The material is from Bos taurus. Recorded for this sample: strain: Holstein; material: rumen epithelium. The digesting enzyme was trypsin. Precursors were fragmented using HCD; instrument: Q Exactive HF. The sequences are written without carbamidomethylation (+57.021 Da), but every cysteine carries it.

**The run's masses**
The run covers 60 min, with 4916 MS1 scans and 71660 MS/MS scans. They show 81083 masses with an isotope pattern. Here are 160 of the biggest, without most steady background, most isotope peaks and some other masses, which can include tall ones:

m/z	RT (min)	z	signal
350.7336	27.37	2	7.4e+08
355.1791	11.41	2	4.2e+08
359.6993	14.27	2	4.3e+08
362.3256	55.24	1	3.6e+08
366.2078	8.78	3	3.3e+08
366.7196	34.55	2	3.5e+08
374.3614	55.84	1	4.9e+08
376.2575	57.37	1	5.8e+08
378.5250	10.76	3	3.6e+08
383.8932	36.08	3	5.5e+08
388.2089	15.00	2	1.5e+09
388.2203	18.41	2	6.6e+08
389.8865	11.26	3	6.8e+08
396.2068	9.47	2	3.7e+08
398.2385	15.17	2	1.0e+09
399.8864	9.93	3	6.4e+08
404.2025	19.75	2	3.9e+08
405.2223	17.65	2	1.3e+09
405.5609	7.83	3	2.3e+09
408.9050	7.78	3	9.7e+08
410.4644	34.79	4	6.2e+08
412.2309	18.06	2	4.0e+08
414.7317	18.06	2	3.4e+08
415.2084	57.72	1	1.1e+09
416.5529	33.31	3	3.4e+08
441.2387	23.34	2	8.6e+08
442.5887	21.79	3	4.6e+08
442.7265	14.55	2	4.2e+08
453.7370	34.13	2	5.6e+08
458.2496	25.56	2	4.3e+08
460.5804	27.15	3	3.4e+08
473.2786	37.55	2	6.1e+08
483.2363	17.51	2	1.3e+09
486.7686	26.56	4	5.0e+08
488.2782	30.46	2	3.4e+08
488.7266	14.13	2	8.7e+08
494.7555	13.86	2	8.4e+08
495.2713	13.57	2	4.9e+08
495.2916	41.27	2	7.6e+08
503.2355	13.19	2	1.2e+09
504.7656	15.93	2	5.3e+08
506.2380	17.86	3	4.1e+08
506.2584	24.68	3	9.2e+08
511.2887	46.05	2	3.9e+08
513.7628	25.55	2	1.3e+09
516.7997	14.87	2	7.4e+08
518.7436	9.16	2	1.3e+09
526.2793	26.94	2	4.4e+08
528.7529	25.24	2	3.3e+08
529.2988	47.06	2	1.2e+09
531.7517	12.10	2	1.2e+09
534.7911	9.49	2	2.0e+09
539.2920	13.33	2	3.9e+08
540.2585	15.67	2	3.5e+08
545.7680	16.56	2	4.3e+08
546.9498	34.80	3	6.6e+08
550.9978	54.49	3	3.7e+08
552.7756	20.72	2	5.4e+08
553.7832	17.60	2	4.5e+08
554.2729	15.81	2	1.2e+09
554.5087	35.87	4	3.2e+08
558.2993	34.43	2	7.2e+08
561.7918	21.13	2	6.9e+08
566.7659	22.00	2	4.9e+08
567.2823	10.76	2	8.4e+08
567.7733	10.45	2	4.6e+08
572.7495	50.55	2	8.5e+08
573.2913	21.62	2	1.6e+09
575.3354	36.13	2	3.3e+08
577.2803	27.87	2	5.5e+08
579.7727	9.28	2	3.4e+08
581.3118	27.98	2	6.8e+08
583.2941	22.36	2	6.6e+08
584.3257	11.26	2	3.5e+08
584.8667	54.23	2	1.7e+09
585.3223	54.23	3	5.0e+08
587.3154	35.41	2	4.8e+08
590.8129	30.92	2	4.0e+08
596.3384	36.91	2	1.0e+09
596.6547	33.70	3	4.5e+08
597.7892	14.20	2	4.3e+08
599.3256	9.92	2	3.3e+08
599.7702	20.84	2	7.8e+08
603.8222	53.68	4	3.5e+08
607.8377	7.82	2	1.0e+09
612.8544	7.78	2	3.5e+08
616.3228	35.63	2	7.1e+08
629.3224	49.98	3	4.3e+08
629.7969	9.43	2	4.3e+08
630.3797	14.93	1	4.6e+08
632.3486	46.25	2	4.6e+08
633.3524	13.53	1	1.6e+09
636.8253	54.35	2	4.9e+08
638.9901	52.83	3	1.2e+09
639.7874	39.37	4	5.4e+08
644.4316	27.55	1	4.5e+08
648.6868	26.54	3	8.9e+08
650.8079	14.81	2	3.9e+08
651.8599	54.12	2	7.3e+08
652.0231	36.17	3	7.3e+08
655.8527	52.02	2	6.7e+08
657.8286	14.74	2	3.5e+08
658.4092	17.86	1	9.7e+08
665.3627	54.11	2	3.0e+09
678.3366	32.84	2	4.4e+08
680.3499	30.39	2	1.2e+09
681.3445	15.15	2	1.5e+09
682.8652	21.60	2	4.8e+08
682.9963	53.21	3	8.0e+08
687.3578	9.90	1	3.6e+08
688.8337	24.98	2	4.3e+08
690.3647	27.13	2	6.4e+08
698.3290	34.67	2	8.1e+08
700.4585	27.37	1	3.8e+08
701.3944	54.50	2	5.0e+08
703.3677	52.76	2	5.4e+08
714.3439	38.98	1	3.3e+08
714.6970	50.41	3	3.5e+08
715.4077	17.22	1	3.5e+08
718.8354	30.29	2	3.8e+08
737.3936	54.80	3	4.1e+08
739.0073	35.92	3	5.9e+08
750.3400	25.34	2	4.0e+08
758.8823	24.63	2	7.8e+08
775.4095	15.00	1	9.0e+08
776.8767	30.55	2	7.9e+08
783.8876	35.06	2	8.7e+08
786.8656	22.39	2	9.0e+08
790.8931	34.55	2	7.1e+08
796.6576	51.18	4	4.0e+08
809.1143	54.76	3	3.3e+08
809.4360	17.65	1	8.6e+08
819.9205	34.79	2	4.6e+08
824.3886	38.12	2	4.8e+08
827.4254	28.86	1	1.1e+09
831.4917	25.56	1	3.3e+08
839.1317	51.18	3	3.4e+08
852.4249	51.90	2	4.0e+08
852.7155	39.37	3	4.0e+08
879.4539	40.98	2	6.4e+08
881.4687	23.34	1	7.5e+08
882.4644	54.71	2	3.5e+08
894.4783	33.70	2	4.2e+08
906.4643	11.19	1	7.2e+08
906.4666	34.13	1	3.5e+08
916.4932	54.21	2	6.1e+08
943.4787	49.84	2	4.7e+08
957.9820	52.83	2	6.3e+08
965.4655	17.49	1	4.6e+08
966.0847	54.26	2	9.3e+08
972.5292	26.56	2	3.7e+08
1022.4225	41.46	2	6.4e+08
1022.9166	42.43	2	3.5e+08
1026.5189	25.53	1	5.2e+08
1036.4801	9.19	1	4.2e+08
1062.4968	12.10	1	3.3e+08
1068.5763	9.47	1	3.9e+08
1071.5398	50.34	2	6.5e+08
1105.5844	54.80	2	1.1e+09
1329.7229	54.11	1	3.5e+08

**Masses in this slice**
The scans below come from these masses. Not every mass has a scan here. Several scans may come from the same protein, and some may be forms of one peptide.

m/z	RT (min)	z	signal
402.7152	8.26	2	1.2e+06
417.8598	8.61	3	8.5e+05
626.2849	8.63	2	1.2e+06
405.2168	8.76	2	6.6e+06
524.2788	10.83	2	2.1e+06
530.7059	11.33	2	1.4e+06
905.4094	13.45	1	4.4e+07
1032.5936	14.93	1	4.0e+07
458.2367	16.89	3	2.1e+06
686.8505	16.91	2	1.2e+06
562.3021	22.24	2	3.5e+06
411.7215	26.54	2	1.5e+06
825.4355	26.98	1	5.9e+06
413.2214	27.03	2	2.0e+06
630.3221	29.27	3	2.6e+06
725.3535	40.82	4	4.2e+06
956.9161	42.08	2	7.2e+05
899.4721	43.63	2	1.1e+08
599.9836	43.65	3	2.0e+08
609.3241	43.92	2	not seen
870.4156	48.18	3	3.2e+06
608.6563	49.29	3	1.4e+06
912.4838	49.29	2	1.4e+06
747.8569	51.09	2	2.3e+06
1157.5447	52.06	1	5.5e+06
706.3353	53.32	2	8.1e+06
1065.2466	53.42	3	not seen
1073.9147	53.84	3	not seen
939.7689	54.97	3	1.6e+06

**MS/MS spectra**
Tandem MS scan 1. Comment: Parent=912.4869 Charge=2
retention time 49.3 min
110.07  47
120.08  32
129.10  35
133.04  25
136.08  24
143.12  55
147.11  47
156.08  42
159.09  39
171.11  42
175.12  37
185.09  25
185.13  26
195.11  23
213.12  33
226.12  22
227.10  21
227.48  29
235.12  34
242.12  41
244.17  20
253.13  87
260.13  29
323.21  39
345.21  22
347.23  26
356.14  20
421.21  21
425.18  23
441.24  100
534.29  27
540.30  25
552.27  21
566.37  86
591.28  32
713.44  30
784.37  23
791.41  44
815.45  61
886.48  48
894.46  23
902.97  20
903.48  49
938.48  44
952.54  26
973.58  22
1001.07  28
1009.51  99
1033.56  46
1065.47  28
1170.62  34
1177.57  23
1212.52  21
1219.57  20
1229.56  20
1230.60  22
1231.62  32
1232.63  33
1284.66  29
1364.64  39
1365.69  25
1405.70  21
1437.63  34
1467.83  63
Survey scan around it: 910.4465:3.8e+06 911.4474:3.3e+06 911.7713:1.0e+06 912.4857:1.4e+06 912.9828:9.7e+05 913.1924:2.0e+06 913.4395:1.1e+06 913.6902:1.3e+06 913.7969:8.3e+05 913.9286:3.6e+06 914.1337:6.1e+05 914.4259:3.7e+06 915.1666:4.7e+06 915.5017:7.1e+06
Putative peptide: [Delta:H(2)C(2)]-VSLDVNHFAPEELTVK - 0.85
Source protein: Heat shock protein beta-1 (HSPB1, Q3T149)
Peak annotations: 110.07 immonium H | 120.08 immonium F | 129.10 y1-H2O | 147.11 y1 | 185.13 a2 | 195.11 b2-H2O | 213.12 b2 | 347.23 y3 | 356.14 internal PEE | 441.24 b4 | 540.30 b5 | 791.41 b7 | 815.45 y7 | 886.48 y8 | 903.48 precursor-H2O²⁺ | 938.48 b8 | 1009.51 b9 | 1033.56 y9 | 1170.62 y10 | 1284.66 y11 | 1364.64 b12

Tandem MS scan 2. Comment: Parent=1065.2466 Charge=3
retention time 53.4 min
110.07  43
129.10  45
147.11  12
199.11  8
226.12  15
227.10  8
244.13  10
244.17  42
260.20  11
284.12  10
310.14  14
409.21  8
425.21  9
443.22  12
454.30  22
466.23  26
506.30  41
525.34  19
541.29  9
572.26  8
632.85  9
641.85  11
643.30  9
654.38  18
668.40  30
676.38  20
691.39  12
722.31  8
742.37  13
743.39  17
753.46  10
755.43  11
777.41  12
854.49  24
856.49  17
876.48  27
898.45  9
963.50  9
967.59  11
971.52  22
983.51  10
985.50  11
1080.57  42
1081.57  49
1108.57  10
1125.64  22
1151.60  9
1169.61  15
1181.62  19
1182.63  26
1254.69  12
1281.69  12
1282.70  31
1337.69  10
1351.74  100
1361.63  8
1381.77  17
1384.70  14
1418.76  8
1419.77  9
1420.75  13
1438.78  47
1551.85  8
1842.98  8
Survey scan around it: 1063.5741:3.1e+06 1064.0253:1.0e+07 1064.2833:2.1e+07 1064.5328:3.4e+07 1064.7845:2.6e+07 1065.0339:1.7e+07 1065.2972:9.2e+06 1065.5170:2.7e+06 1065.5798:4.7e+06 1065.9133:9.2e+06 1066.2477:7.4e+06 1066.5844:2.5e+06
Putative peptide: KYTLPPGVDPTLVSSSLSPEGTLTVEAPLPK - 0.99
Source protein: Heat shock protein beta-1 (HSPB1, Q3T149)
Peak annotations: 129.10 y1-H2O | 147.11 y1 | 199.11 internal PT | 227.10 internal PE | 244.17 y2 | 284.12 internal PEG | 454.30 y4 | 466.23 internal PPGVD | 506.30 b4 | 525.34 y5 | 632.85 b12-H2O²⁺ | 641.85 b12²⁺ | 654.38 y6 | 676.38 y13²⁺ | 691.39 b13²⁺ | 753.46 y7 | 854.49 y8 | 856.49 b8 | 967.59 y9 | 971.52 b9 | 1125.64 y11 | 1151.60 b11-H2O | 1169.61 b11 | 1254.69 y12 | 1282.70 b12 | 1351.74 y13 | 1381.77 b13 | 1420.75 y14-H2O | 1438.78 y14 | 1551.85 y15 | 1842.98 b18

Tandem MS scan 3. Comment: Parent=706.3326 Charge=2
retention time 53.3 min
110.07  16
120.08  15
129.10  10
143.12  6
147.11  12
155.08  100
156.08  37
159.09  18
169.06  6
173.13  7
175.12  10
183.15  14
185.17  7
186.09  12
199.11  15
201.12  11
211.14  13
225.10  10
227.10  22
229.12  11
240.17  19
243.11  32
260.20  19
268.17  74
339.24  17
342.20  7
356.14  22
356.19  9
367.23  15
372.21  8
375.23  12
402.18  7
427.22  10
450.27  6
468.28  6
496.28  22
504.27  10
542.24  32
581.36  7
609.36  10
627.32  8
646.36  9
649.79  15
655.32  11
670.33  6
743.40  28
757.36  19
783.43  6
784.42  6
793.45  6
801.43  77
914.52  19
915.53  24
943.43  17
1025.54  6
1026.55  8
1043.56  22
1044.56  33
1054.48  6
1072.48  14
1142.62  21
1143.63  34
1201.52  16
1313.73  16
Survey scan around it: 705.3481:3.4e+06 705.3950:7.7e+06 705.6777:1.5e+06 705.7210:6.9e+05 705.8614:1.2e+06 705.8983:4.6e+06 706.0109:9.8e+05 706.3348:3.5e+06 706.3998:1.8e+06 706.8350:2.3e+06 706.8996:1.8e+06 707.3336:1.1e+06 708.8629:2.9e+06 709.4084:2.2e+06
Putative peptide: LPEEWSQWLSH - 0.99
Source protein: Heat shock protein beta-1 (HSPB1, Q3T149)
Peak annotations: 110.07 immonium H | 156.08 y1 | 159.09 immonium W | 183.15 a2 | 211.14 b2 | 225.10 y2-H2O | 243.11 y2 | 356.14 internal PEE | 356.19 y3 | 402.18 internal WSQ | 649.79 y10²⁺ | 670.33 y5 | 757.36 y6 | 943.43 y7 | 1054.48 y8-H2O | 1072.48 y8 | 1201.52 y9

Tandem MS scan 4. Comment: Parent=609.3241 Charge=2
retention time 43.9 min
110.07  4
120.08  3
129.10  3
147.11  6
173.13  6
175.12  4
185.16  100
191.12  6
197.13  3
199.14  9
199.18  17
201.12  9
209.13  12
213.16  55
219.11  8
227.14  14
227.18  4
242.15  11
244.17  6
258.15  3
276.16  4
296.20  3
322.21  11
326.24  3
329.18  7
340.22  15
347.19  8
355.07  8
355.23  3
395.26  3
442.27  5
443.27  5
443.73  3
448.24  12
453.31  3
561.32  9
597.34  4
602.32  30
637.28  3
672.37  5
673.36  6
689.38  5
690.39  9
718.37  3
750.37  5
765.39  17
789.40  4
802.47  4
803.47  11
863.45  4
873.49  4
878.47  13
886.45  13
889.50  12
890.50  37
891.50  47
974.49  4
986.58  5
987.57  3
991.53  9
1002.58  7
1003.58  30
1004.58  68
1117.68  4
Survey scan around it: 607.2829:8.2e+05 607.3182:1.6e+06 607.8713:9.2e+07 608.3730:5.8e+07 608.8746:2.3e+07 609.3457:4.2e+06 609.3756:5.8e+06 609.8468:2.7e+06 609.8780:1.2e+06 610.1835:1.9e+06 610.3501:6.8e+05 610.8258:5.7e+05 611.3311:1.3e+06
Putative peptide: AFLPAMIANNR - 0.90
Source protein: Short chain dehydrogenase/reductase family 16C member 5 (SDR16C5, A0A3Q1MMM9)
Peak annotations: 120.08 immonium F | 175.12 y1 | 191.12 a2 | 219.11 b2 | 443.73 y8²⁺ | 718.37 y6 | 789.40 y7 | 886.45 y8
Likely co-fragmented peptide: VIISLQLTAEK [z=2] - 147.11 y1 | 213.16 b2 | 276.16 y2 | 326.24 b3 | 347.19 y3 | 448.24 y4 | 561.32 y5 | 689.38 y6 | 802.47 y7 | 889.50 y8 | 1002.58 y9

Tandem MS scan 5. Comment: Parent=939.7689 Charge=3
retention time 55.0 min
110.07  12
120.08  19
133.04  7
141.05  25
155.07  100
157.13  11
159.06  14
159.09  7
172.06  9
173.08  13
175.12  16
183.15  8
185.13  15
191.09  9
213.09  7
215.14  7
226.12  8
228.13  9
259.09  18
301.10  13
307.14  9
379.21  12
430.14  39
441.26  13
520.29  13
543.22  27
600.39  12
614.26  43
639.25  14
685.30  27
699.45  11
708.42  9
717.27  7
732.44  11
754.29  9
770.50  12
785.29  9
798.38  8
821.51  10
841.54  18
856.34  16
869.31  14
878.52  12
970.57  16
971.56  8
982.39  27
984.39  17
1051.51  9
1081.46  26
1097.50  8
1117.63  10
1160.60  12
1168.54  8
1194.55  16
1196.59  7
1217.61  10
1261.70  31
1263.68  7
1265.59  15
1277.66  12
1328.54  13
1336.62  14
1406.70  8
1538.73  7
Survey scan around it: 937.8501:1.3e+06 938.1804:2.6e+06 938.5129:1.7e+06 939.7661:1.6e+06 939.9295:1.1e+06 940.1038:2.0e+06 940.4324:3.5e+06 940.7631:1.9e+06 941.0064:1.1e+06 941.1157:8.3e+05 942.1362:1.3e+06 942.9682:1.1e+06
Putative peptide: ASGEDGEAPAGGPWEECFEAAVQLALR - 0.90
Source protein: Inositol-1-monophosphatase (IMPA2, A0ABI0NM26)
Peak annotations: 120.08 immonium F | 133.04 immonium C(cam) | 159.09 immonium W | 175.12 y1 | 600.39 y5 | 699.45 y6 | 717.27 b8 | 770.50 y7 | 841.54 y8 | 970.57 y9 | 1117.63 y10 | 1277.66 y11 | 1406.70 y12

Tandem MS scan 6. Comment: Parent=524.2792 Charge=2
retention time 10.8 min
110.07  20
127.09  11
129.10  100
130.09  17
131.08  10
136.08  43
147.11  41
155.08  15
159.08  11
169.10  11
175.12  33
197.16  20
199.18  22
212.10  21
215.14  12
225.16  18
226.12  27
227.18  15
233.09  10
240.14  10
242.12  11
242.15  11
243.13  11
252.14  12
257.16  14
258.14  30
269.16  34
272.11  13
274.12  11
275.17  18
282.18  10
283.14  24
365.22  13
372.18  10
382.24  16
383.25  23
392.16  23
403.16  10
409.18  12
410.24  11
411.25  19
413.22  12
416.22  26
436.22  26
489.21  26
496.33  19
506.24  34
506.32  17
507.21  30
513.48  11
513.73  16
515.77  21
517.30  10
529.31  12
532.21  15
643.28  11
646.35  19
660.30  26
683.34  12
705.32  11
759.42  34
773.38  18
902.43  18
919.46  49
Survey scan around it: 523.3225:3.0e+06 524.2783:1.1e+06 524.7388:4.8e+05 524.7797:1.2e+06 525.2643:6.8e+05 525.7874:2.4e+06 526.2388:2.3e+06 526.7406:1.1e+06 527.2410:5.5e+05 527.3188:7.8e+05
Putative peptide: KCLEELQK - 0.99
Source protein: Proteasome subunit beta type-2 (PSMB2, Q5E9K0)
Peak annotations: 129.10 y1-H2O | 130.09 y1-NH3 | 147.11 y1 | 257.16 y2-H2O | 258.14 y2-NH3 | 272.11 b2-NH3 | 275.17 y2 | 372.18 internal LEE | 403.16 internal CLE | 515.77 precursor-NH3²⁺ | 517.30 y4 | 532.21 internal CLEE | 643.28 b5-NH3 | 646.35 y5 | 660.30 b5 | 759.42 y6 | 773.38 b6 | 902.43 y7-NH3 | 919.46 y7

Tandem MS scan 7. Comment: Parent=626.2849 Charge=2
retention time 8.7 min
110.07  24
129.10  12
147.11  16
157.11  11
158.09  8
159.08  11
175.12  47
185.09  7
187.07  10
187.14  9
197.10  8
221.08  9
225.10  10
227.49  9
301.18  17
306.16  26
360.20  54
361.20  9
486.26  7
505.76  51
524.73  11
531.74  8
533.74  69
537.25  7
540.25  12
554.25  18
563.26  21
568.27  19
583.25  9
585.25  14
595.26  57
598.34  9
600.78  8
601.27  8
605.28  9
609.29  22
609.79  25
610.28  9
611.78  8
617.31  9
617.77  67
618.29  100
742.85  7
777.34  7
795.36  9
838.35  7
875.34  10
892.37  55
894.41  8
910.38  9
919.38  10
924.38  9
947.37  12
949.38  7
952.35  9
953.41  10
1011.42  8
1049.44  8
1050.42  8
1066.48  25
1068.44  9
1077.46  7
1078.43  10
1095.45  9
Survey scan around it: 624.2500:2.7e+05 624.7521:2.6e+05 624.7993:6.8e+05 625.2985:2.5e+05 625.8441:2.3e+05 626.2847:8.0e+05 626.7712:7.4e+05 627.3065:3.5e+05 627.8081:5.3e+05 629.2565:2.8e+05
Putative peptide: RGQGAFCN[Deamidated]GQR - 0.99
Source protein: Inositol-1-monophosphatase (IMPA2, A0ABI0NM26)
Peak annotations: 157.11 y1-H2O | 158.09 y1-NH3 | 175.12 y1 | 197.10 b2-NH3 | 360.20 y3 | 617.31 b6 | 617.77 precursor-NH3²⁺ | 777.34 b7 | 875.34 b8-NH3 | 892.37 b8 | 910.38 y8 | 949.38 b9 | 1077.46 b10 | 1078.43 y10-NH3 | 1095.45 y10

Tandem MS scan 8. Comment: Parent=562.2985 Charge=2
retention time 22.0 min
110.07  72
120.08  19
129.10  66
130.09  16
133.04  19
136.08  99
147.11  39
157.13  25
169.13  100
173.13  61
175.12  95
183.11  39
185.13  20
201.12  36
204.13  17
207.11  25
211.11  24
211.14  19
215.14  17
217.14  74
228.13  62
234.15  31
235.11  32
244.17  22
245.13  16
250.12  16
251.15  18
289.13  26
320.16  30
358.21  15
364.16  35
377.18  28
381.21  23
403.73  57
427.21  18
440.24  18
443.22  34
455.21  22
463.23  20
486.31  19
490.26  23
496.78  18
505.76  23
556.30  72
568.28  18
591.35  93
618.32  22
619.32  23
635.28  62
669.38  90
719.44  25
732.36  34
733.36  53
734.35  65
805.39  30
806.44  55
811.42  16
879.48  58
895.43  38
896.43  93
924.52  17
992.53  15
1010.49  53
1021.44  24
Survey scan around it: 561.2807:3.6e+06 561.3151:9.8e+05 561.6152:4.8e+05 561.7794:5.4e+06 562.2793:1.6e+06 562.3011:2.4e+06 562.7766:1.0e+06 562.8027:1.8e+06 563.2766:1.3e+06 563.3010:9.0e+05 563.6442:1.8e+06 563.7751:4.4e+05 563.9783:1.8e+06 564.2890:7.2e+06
Putative peptide: MSVHLIHMR - 0.95
Source protein: HIG1 hypoxia inducible domain family member 1A (LOC101907084, G3X833)
Peak annotations: 110.07 immonium H | 175.12 y1 | 289.13 y2-NH3 | 403.73 y6²⁺ | 427.21 a4 | 443.22 y3 | 455.21 b4 | 496.78 y8²⁺ | 556.30 y4 | 669.38 y5 | 806.44 y6 | 992.53 y8
Likely co-fragmented peptide: GVYAVGDVCGK [z=2] - 147.11 y1 | 204.13 y2 | 320.16 b3 | 364.16 y3 | 463.23 y4 | 490.26 b5 | 635.28 y6 | 734.35 y7 | 805.39 y8

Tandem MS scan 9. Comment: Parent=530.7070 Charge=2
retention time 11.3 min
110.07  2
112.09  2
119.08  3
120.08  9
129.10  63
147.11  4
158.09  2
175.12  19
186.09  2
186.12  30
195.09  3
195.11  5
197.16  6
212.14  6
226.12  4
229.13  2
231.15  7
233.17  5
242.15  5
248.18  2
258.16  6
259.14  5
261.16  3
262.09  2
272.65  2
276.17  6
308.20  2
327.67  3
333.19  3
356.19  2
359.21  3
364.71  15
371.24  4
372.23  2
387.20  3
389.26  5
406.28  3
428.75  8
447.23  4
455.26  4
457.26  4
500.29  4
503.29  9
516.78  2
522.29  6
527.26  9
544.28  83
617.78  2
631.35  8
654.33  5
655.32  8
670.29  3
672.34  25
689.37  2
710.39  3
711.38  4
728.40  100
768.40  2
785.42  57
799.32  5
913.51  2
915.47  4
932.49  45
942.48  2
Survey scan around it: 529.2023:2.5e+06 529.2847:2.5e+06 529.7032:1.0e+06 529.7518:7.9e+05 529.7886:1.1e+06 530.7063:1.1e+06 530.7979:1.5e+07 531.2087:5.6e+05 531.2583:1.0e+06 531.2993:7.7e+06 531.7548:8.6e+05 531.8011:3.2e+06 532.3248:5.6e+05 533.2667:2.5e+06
Putative peptide: TCEECSFK - 0.90
Source protein: Integrin beta (ITGB4, E1B864)
Peak annotations: 120.08 immonium F | 129.10 y1-H2O | 147.11 y1 | 262.09 b2 | 276.17 y2-H2O | 670.29 y5 | 799.32 y6

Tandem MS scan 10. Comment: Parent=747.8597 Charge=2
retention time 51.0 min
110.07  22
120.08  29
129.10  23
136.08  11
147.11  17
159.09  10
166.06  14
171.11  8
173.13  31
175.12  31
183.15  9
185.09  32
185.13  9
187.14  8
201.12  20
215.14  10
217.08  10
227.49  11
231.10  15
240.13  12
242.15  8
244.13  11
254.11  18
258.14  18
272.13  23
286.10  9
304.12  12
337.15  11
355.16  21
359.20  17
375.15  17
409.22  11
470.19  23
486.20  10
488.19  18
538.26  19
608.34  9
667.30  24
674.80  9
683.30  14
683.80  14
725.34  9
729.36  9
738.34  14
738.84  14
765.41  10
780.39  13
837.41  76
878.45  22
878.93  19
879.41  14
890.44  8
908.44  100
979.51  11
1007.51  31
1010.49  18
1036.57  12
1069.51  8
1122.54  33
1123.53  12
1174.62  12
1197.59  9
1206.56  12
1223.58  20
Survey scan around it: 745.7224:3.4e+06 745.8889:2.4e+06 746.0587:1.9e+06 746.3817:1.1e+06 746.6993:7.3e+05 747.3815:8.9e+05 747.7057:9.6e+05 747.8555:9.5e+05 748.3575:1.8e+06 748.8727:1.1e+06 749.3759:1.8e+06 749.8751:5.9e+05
Putative peptide: [Acetyl]-AASTDVAGLEESFR - 0.99
Source protein: Tubulin polymerization-promoting protein family member 3 (TPPP3, Q3ZCC8)
Peak annotations: 120.08 immonium F | 171.11 internal VA | 175.12 y1 | 185.09 b2 | 217.08 internal TD | 244.13 a3 | 254.11 b3-H2O | 272.13 b3 | 355.16 b4-H2O | 375.15 internal ASTD | 409.22 y3 | 470.19 b5-H2O | 488.19 b5 | 538.26 y4 | 667.30 y5 | 738.84 precursor-H2O²⁺ | 780.39 y6 | 837.41 y7 | 890.44 y8-H2O | 908.44 y8 | 1007.51 y9 | 1122.54 y10 | 1206.56 y11-NH3 | 1223.58 y11

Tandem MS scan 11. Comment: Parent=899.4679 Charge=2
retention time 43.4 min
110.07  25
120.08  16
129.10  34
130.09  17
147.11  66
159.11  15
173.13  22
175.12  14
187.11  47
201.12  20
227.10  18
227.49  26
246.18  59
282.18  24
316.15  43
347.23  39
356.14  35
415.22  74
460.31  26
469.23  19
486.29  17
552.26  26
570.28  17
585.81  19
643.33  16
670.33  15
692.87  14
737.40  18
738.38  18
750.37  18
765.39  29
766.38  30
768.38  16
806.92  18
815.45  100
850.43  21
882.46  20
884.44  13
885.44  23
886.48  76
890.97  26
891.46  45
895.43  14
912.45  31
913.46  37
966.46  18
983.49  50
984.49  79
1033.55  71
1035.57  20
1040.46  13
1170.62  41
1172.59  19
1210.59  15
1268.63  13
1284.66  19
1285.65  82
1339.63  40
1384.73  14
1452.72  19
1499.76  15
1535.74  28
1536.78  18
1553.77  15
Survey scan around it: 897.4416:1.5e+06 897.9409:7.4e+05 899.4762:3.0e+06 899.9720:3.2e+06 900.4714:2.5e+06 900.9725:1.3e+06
Compared with scan 1, the neutral mass is about 26.04 Da lighter. Recurring here: that scan's y1, y3, y7, y8, y9, y10 and y11. Moved by the same mass: scan 1's b8 to 912.45, b9 to 983.49.
Putative peptide: VSLDVNHFAPEELTVK - 0.99
Source protein: Heat shock protein beta-1 (HSPB1, Q3T149)
Peak annotations: 110.07 immonium H | 120.08 immonium F | 129.10 y1-H2O | 130.09 y1-NH3 | 147.11 y1 | 159.11 a2 | 173.13 internal SL-CO | 187.11 b2 | 201.12 internal SL | 227.10 internal PE | 246.18 y2 | 282.18 b3-H2O | 316.15 internal SLD | 347.23 y3 | 356.14 internal PEE | 415.22 b4 | 460.31 y4 | 469.23 internal PEEL | 570.28 internal PEELT | 585.81 y10²⁺ | 737.40 a7 | 765.39 b7 | 768.38 b14-NH3²⁺ | 815.45 y7 | 886.48 y8 | 895.43 b8-NH3 | 912.45 b8 | 966.46 b9-NH3 | 983.49 b9 | 1033.55 y9 | 1170.62 y10 | 1284.66 y11 | 1535.74 b14-NH3

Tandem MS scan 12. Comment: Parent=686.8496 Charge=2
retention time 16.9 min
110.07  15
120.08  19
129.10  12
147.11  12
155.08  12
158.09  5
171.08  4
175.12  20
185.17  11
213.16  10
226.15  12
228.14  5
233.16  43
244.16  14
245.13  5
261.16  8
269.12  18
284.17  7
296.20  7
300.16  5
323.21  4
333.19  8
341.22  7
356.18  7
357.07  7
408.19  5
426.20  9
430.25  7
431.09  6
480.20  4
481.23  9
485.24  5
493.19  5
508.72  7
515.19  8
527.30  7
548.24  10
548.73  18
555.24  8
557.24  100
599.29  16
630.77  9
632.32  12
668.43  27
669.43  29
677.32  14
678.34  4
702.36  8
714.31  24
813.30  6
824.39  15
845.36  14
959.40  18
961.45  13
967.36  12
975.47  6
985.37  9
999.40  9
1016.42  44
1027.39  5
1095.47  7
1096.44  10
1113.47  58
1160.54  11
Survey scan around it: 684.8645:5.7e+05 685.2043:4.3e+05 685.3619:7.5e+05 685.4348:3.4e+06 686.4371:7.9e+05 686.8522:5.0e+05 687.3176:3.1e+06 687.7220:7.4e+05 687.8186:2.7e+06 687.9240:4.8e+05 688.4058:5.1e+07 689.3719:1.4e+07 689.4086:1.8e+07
Putative peptide: VLAQHFSAADASR - 0.98
Source protein: Ubiquitin-like protein 4A (UBL4A, Q3SZ34)
Peak annotations: 110.07 immonium H | 120.08 immonium F | 158.09 y1-NH3 | 175.12 y1 | 185.17 a2 | 213.16 b2 | 333.19 y3 | 481.23 y9²⁺ | 677.32 y7 | 678.34 precursor-NH3²⁺ | 824.39 y8 | 961.45 y9 | 1160.54 y11

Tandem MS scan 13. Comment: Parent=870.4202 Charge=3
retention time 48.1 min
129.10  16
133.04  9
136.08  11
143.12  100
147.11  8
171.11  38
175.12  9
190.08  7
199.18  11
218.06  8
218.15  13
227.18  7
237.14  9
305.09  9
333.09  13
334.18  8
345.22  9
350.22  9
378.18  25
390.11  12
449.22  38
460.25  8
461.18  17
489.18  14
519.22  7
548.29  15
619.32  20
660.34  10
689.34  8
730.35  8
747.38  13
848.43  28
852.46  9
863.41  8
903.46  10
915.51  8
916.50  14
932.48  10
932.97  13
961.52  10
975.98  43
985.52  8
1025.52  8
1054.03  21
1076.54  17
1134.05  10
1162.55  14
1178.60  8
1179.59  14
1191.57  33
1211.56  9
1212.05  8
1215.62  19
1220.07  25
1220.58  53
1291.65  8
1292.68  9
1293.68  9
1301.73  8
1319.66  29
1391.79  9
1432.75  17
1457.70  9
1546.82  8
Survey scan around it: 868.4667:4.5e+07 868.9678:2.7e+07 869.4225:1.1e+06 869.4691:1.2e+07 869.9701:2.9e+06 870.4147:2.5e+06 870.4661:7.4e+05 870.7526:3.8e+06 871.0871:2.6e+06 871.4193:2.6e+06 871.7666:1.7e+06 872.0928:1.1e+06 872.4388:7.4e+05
Putative peptide: AVN[Deamidated]GCGVSCSALLKDDITQAVACAK - 0.85
Source protein: Lysozyme C, tracheal isozyme (Q27996)
Peak annotations: 129.10 y1-H2O | 133.04 immonium C(cam) | 143.12 a2 | 147.11 y1 | 171.11 b2 | 199.18 internal LL-CO | 218.06 internal GC | 218.15 y2 | 227.18 internal LL | 333.09 internal N[Deamidated]GC | 378.18 y3 | 390.11 internal N[Deamidated]GCG | 449.22 y4 | 548.29 y5 | 619.32 y6 | 660.34 y12²⁺ | 730.35 y7-NH3 | 747.38 y7 | 848.43 y8 | 852.46 y16²⁺ | 961.52 y9 | 975.98 y18²⁺ | 1025.52 y19²⁺ | 1054.03 y20²⁺ | 1076.54 y10 | 1134.05 y21²⁺ | 1162.55 y22²⁺ | 1191.57 y11 | 1211.56 y23-NH3²⁺ | 1220.07 y23²⁺ | 1220.58 y23²⁺+i | 1319.66 y12 | 1432.75 y13

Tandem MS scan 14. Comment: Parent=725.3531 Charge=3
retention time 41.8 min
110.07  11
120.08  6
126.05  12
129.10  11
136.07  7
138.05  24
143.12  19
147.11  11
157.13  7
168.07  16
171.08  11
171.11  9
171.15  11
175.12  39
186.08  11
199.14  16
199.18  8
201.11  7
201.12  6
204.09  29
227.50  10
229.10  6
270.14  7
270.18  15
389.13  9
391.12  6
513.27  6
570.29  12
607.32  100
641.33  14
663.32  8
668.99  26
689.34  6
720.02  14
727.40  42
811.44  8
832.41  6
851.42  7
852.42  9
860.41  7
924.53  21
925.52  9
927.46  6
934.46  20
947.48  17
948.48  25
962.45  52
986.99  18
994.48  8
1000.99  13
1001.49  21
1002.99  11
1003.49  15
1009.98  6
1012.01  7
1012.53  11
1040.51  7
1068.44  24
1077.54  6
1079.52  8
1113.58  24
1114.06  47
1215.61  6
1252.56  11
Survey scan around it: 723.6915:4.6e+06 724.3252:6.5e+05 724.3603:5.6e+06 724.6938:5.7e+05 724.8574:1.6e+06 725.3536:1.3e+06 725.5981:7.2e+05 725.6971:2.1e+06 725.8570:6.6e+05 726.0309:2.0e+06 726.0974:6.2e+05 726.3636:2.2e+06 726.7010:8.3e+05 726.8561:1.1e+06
Putative peptide: no reliable match

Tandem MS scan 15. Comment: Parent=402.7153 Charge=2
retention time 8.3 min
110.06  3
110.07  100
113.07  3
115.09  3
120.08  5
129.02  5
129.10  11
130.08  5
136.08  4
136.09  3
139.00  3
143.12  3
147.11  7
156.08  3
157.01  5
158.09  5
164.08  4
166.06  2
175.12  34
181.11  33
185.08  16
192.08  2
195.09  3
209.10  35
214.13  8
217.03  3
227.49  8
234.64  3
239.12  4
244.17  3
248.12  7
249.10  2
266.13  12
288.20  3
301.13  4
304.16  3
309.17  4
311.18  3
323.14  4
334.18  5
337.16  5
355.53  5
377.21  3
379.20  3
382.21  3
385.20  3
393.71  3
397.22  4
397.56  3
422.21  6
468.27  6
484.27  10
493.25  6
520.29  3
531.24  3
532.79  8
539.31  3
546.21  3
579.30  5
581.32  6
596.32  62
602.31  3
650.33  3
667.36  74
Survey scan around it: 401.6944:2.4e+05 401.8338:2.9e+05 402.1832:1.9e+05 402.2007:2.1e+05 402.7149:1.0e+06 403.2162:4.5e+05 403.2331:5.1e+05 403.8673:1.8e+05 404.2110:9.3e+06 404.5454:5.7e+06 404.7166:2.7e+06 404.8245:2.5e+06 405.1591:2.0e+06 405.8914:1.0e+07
Putative peptide: HAGAHGVR - 0.99
Source protein: Inositol-1-monophosphatase (IMPA2, A0ABI0NM26)
Peak annotations: 110.07 immonium H | 158.09 y1-NH3 | 175.12 y1 | 181.11 a2 | 195.09 internal HG | 209.10 b2 | 234.64 y4²⁺ | 248.12 b3-H2O | 266.13 b3 | 309.17 a4 | 334.18 y7²⁺ | 337.16 b4 | 393.71 precursor-H2O²⁺ | 468.27 y4 | 531.24 b6 | 539.31 y5 | 579.30 y6-NH3 | 596.32 y6 | 650.33 y7-NH3 | 667.36 y7

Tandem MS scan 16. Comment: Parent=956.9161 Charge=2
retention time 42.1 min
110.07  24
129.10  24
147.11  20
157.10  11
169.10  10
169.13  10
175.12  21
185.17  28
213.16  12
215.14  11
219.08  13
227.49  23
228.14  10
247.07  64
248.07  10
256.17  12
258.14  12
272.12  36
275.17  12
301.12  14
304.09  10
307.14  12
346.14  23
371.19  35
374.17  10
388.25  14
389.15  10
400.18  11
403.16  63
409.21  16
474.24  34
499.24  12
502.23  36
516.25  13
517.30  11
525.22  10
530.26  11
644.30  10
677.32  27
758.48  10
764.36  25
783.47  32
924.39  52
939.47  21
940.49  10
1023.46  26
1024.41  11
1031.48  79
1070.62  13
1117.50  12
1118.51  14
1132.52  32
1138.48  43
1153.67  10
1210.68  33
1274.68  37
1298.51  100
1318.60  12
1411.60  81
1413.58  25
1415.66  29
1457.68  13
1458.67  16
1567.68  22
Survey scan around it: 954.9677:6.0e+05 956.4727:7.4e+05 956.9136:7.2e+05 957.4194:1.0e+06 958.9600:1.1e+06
Putative peptide: MDVGVICDVCSCELQK - 0.99
Source protein: Integrin beta (ITGB4, E1B864)
Peak annotations: 129.10 y1-H2O | 147.11 y1 | 157.10 internal VG | 185.17 internal VI-CO | 213.16 internal VI | 219.08 a2 | 247.07 b2 | 248.07 internal CS | 258.14 y2-NH3 | 272.12 internal DVG | 275.17 y2 | 346.14 b3 | 371.19 internal ELQ | 388.25 y3 | 389.15 internal ICD | 403.16 b4 | 474.24 a5 | 502.23 b5 | 517.30 y4 | 677.32 y5 | 764.36 y6 | 924.39 y7 | 1023.46 y8 | 1138.48 y9 | 1298.51 y10 | 1411.60 y11 | 1567.68 y13

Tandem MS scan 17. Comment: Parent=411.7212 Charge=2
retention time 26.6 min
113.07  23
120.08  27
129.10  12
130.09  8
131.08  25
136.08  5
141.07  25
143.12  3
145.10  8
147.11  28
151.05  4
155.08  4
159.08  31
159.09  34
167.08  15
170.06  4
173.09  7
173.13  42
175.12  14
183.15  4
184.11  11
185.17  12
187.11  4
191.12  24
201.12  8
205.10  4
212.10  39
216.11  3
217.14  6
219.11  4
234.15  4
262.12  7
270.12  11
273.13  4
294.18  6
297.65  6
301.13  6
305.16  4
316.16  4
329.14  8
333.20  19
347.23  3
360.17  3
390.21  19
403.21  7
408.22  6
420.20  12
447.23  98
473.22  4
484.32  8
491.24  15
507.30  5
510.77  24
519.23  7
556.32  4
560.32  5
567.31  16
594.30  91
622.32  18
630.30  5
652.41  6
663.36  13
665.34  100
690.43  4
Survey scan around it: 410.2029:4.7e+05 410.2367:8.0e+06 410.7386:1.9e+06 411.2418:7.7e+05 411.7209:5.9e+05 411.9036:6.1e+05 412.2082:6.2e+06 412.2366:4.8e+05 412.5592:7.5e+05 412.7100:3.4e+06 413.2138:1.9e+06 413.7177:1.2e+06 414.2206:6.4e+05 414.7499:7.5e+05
Putative peptide: SLDVNFK - 0.98
Source protein: Short chain dehydrogenase/reductase family 16C member 5 (SDR16C5, A0A3Q1MMM9)
Peak annotations: 120.08 immonium F | 129.10 y1-H2O | 130.09 y1-NH3 | 147.11 y1 | 173.13 a2 | 201.12 b2 | 294.18 y2 | 403.21 precursor-NH3²⁺ | 408.22 y3 | 507.30 y4 | 622.32 y5
Likely co-fragmented peptide: GTAFGGWK [z=2] - 159.08 b2 | 390.21 y3 | 447.23 y4 | 594.30 y5 | 665.34 y6

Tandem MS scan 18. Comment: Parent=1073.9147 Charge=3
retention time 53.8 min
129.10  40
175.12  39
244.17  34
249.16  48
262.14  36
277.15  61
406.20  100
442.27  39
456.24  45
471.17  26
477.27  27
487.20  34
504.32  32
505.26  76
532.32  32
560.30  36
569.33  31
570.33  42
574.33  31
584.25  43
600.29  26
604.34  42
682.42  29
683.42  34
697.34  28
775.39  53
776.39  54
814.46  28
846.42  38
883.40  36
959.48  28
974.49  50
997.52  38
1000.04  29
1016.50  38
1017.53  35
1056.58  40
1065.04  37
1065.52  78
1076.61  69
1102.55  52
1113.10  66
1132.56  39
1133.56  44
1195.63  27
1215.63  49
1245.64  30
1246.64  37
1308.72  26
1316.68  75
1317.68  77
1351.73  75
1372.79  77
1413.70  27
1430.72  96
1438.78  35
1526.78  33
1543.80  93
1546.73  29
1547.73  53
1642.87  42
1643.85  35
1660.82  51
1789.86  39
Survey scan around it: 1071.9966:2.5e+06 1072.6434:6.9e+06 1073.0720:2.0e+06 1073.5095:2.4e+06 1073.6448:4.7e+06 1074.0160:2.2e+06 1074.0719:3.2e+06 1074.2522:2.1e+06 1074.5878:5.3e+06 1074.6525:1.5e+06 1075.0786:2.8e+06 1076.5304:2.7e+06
Putative peptide: no confident match

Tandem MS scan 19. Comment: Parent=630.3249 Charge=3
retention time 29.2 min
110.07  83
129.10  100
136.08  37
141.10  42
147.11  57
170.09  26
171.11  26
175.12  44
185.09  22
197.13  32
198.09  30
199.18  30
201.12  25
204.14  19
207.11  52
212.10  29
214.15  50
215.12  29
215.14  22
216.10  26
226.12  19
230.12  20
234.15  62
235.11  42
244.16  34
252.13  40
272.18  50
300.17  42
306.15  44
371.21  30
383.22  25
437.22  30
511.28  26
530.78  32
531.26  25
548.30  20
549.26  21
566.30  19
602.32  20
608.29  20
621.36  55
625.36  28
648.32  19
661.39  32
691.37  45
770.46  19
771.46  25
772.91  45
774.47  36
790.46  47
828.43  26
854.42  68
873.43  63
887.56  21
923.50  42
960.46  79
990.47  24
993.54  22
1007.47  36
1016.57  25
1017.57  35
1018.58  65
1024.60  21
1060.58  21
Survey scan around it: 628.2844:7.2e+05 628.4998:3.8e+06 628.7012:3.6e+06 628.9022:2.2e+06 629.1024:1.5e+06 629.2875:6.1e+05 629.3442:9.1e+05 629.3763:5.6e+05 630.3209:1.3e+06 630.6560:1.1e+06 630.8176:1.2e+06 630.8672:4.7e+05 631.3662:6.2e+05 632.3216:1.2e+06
Putative peptide: GGTQYDQNHLILNTVSK selected as M+1 - 0.90
Source protein: Crystallin beta-gamma domain containing 1 (CRYBG1, A0A3Q1MCW7)
Peak annotations: 110.07 immonium H | 129.10 y1-H2O | 136.08 immonium Y | 147.11 y1 | 198.09 b3-H2O | 216.10 b3 | 234.15 y2 | 548.30 y5 | 625.36 y11-NH3²⁺ | 661.39 y6 | 772.91 y13²⁺ | 774.47 y7 | 828.43 y14-NH3²⁺ | 887.56 y8

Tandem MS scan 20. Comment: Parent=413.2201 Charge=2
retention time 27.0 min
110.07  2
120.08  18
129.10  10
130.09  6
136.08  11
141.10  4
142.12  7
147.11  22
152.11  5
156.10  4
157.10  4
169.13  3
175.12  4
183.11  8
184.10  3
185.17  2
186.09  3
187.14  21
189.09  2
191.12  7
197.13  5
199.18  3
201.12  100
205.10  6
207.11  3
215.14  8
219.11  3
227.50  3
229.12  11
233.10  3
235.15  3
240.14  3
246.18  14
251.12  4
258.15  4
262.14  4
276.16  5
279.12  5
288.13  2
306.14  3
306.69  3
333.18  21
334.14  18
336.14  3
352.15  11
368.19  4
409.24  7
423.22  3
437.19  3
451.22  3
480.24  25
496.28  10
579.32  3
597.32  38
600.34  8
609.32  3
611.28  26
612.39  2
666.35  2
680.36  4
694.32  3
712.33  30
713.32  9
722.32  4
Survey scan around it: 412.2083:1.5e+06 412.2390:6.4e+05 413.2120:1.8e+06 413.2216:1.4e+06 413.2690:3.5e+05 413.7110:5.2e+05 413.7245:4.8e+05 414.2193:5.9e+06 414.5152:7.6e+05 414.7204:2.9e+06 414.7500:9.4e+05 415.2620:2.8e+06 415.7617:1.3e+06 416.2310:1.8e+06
Putative peptide: DLTSYVK - 0.99
Source protein: Lysozyme C, tracheal isozyme (Q27996)
Peak annotations: 129.10 y1-H2O | 130.09 y1-NH3 | 136.08 immonium Y | 147.11 y1 | 201.12 a2 | 229.12 b2 | 246.18 y2 | 334.14 internal TSY-H2O | 352.15 internal TSY | 409.24 y3 | 451.22 internal TSYV | 496.28 y4 | 579.32 y5-H2O | 597.32 y5

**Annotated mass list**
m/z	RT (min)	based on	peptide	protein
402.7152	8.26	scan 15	HAGAHGVR	IMPA2
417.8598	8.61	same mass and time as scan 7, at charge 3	RGQGAFCN[Deamidated]GQR	IMPA2
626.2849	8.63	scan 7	RGQGAFCN[Deamidated]GQR	IMPA2
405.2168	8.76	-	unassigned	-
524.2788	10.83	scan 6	KCLEELQK	PSMB2
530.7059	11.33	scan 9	TCEECSFK	ITGB4
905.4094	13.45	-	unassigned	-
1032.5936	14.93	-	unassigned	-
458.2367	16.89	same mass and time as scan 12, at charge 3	VLAQHFSAADASR	UBL4A
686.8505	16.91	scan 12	VLAQHFSAADASR	UBL4A
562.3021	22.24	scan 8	MSVHLIHMR	HIG1 hypoxia inducible domain family member 1A (G3X833)
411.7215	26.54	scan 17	SLDVNFK	SDR16C5
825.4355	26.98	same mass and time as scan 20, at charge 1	DLTSYVK	Lysozyme C, tracheal isozyme (Q27996)
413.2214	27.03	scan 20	DLTSYVK	Lysozyme C, tracheal isozyme (Q27996)
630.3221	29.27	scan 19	GGTQYDQNHLILNTVSK selected as M+1	CRYBG1
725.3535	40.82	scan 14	unassigned	-
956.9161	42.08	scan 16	MDVGVICDVCSCELQK	ITGB4
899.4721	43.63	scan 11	VSLDVNHFAPEELTVK	HSPB1
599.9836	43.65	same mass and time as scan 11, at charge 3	VSLDVNHFAPEELTVK	HSPB1
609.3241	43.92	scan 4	AFLPAMIANNR	SDR16C5
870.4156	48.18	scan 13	AVN[Deamidated]GCGVSCSALLKDDITQAVACAK	Lysozyme C, tracheal isozyme (Q27996)
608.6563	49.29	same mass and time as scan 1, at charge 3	[Delta:H(2)C(2)]-VSLDVNHFAPEELTVK	HSPB1
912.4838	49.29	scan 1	[Delta:H(2)C(2)]-VSLDVNHFAPEELTVK	HSPB1
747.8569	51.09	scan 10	[Acetyl]-AASTDVAGLEESFR	TPPP3
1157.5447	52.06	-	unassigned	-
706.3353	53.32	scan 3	LPEEWSQWLSH	HSPB1
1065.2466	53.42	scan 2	KYTLPPGVDPTLVSSSLSPEGTLTVEAPLPK	HSPB1
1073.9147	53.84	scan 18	unassigned	-
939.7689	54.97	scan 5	ASGEDGEAPAGGPWEECFEAAVQLALR	IMPA2

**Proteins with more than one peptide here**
- Scans 1, 2, 3 and 11: 3 peptides of Heat shock protein beta-1 (HSPB1, Q3T149). These scans cover residues 39-49, 93-108 and 137-167 of its 201 residues.
- Scans 4 and 17: 2 peptides of Short chain dehydrogenase/reductase family 16C member 5 (SDR16C5, A0A3Q1MMM9). These scans cover residues 157-163 and 171-181 of its 321 residues.
- Scans 5, 7 and 15: 3 peptides of Inositol-1-monophosphatase (IMPA2, A0ABI0NM26). These scans cover residues 3-29, 146-156 and 195-202 of its 288 residues.
- Scans 9 and 16: 2 peptides of Integrin beta (ITGB4, E1B864). These scans cover residues 447-462 and 648-655 of its 1814 residues.
- Scans 13 and 20: 2 peptides of Lysozyme C, tracheal isozyme (Q27996). These scans cover residues 91-115 and 137-143 of its 147 residues.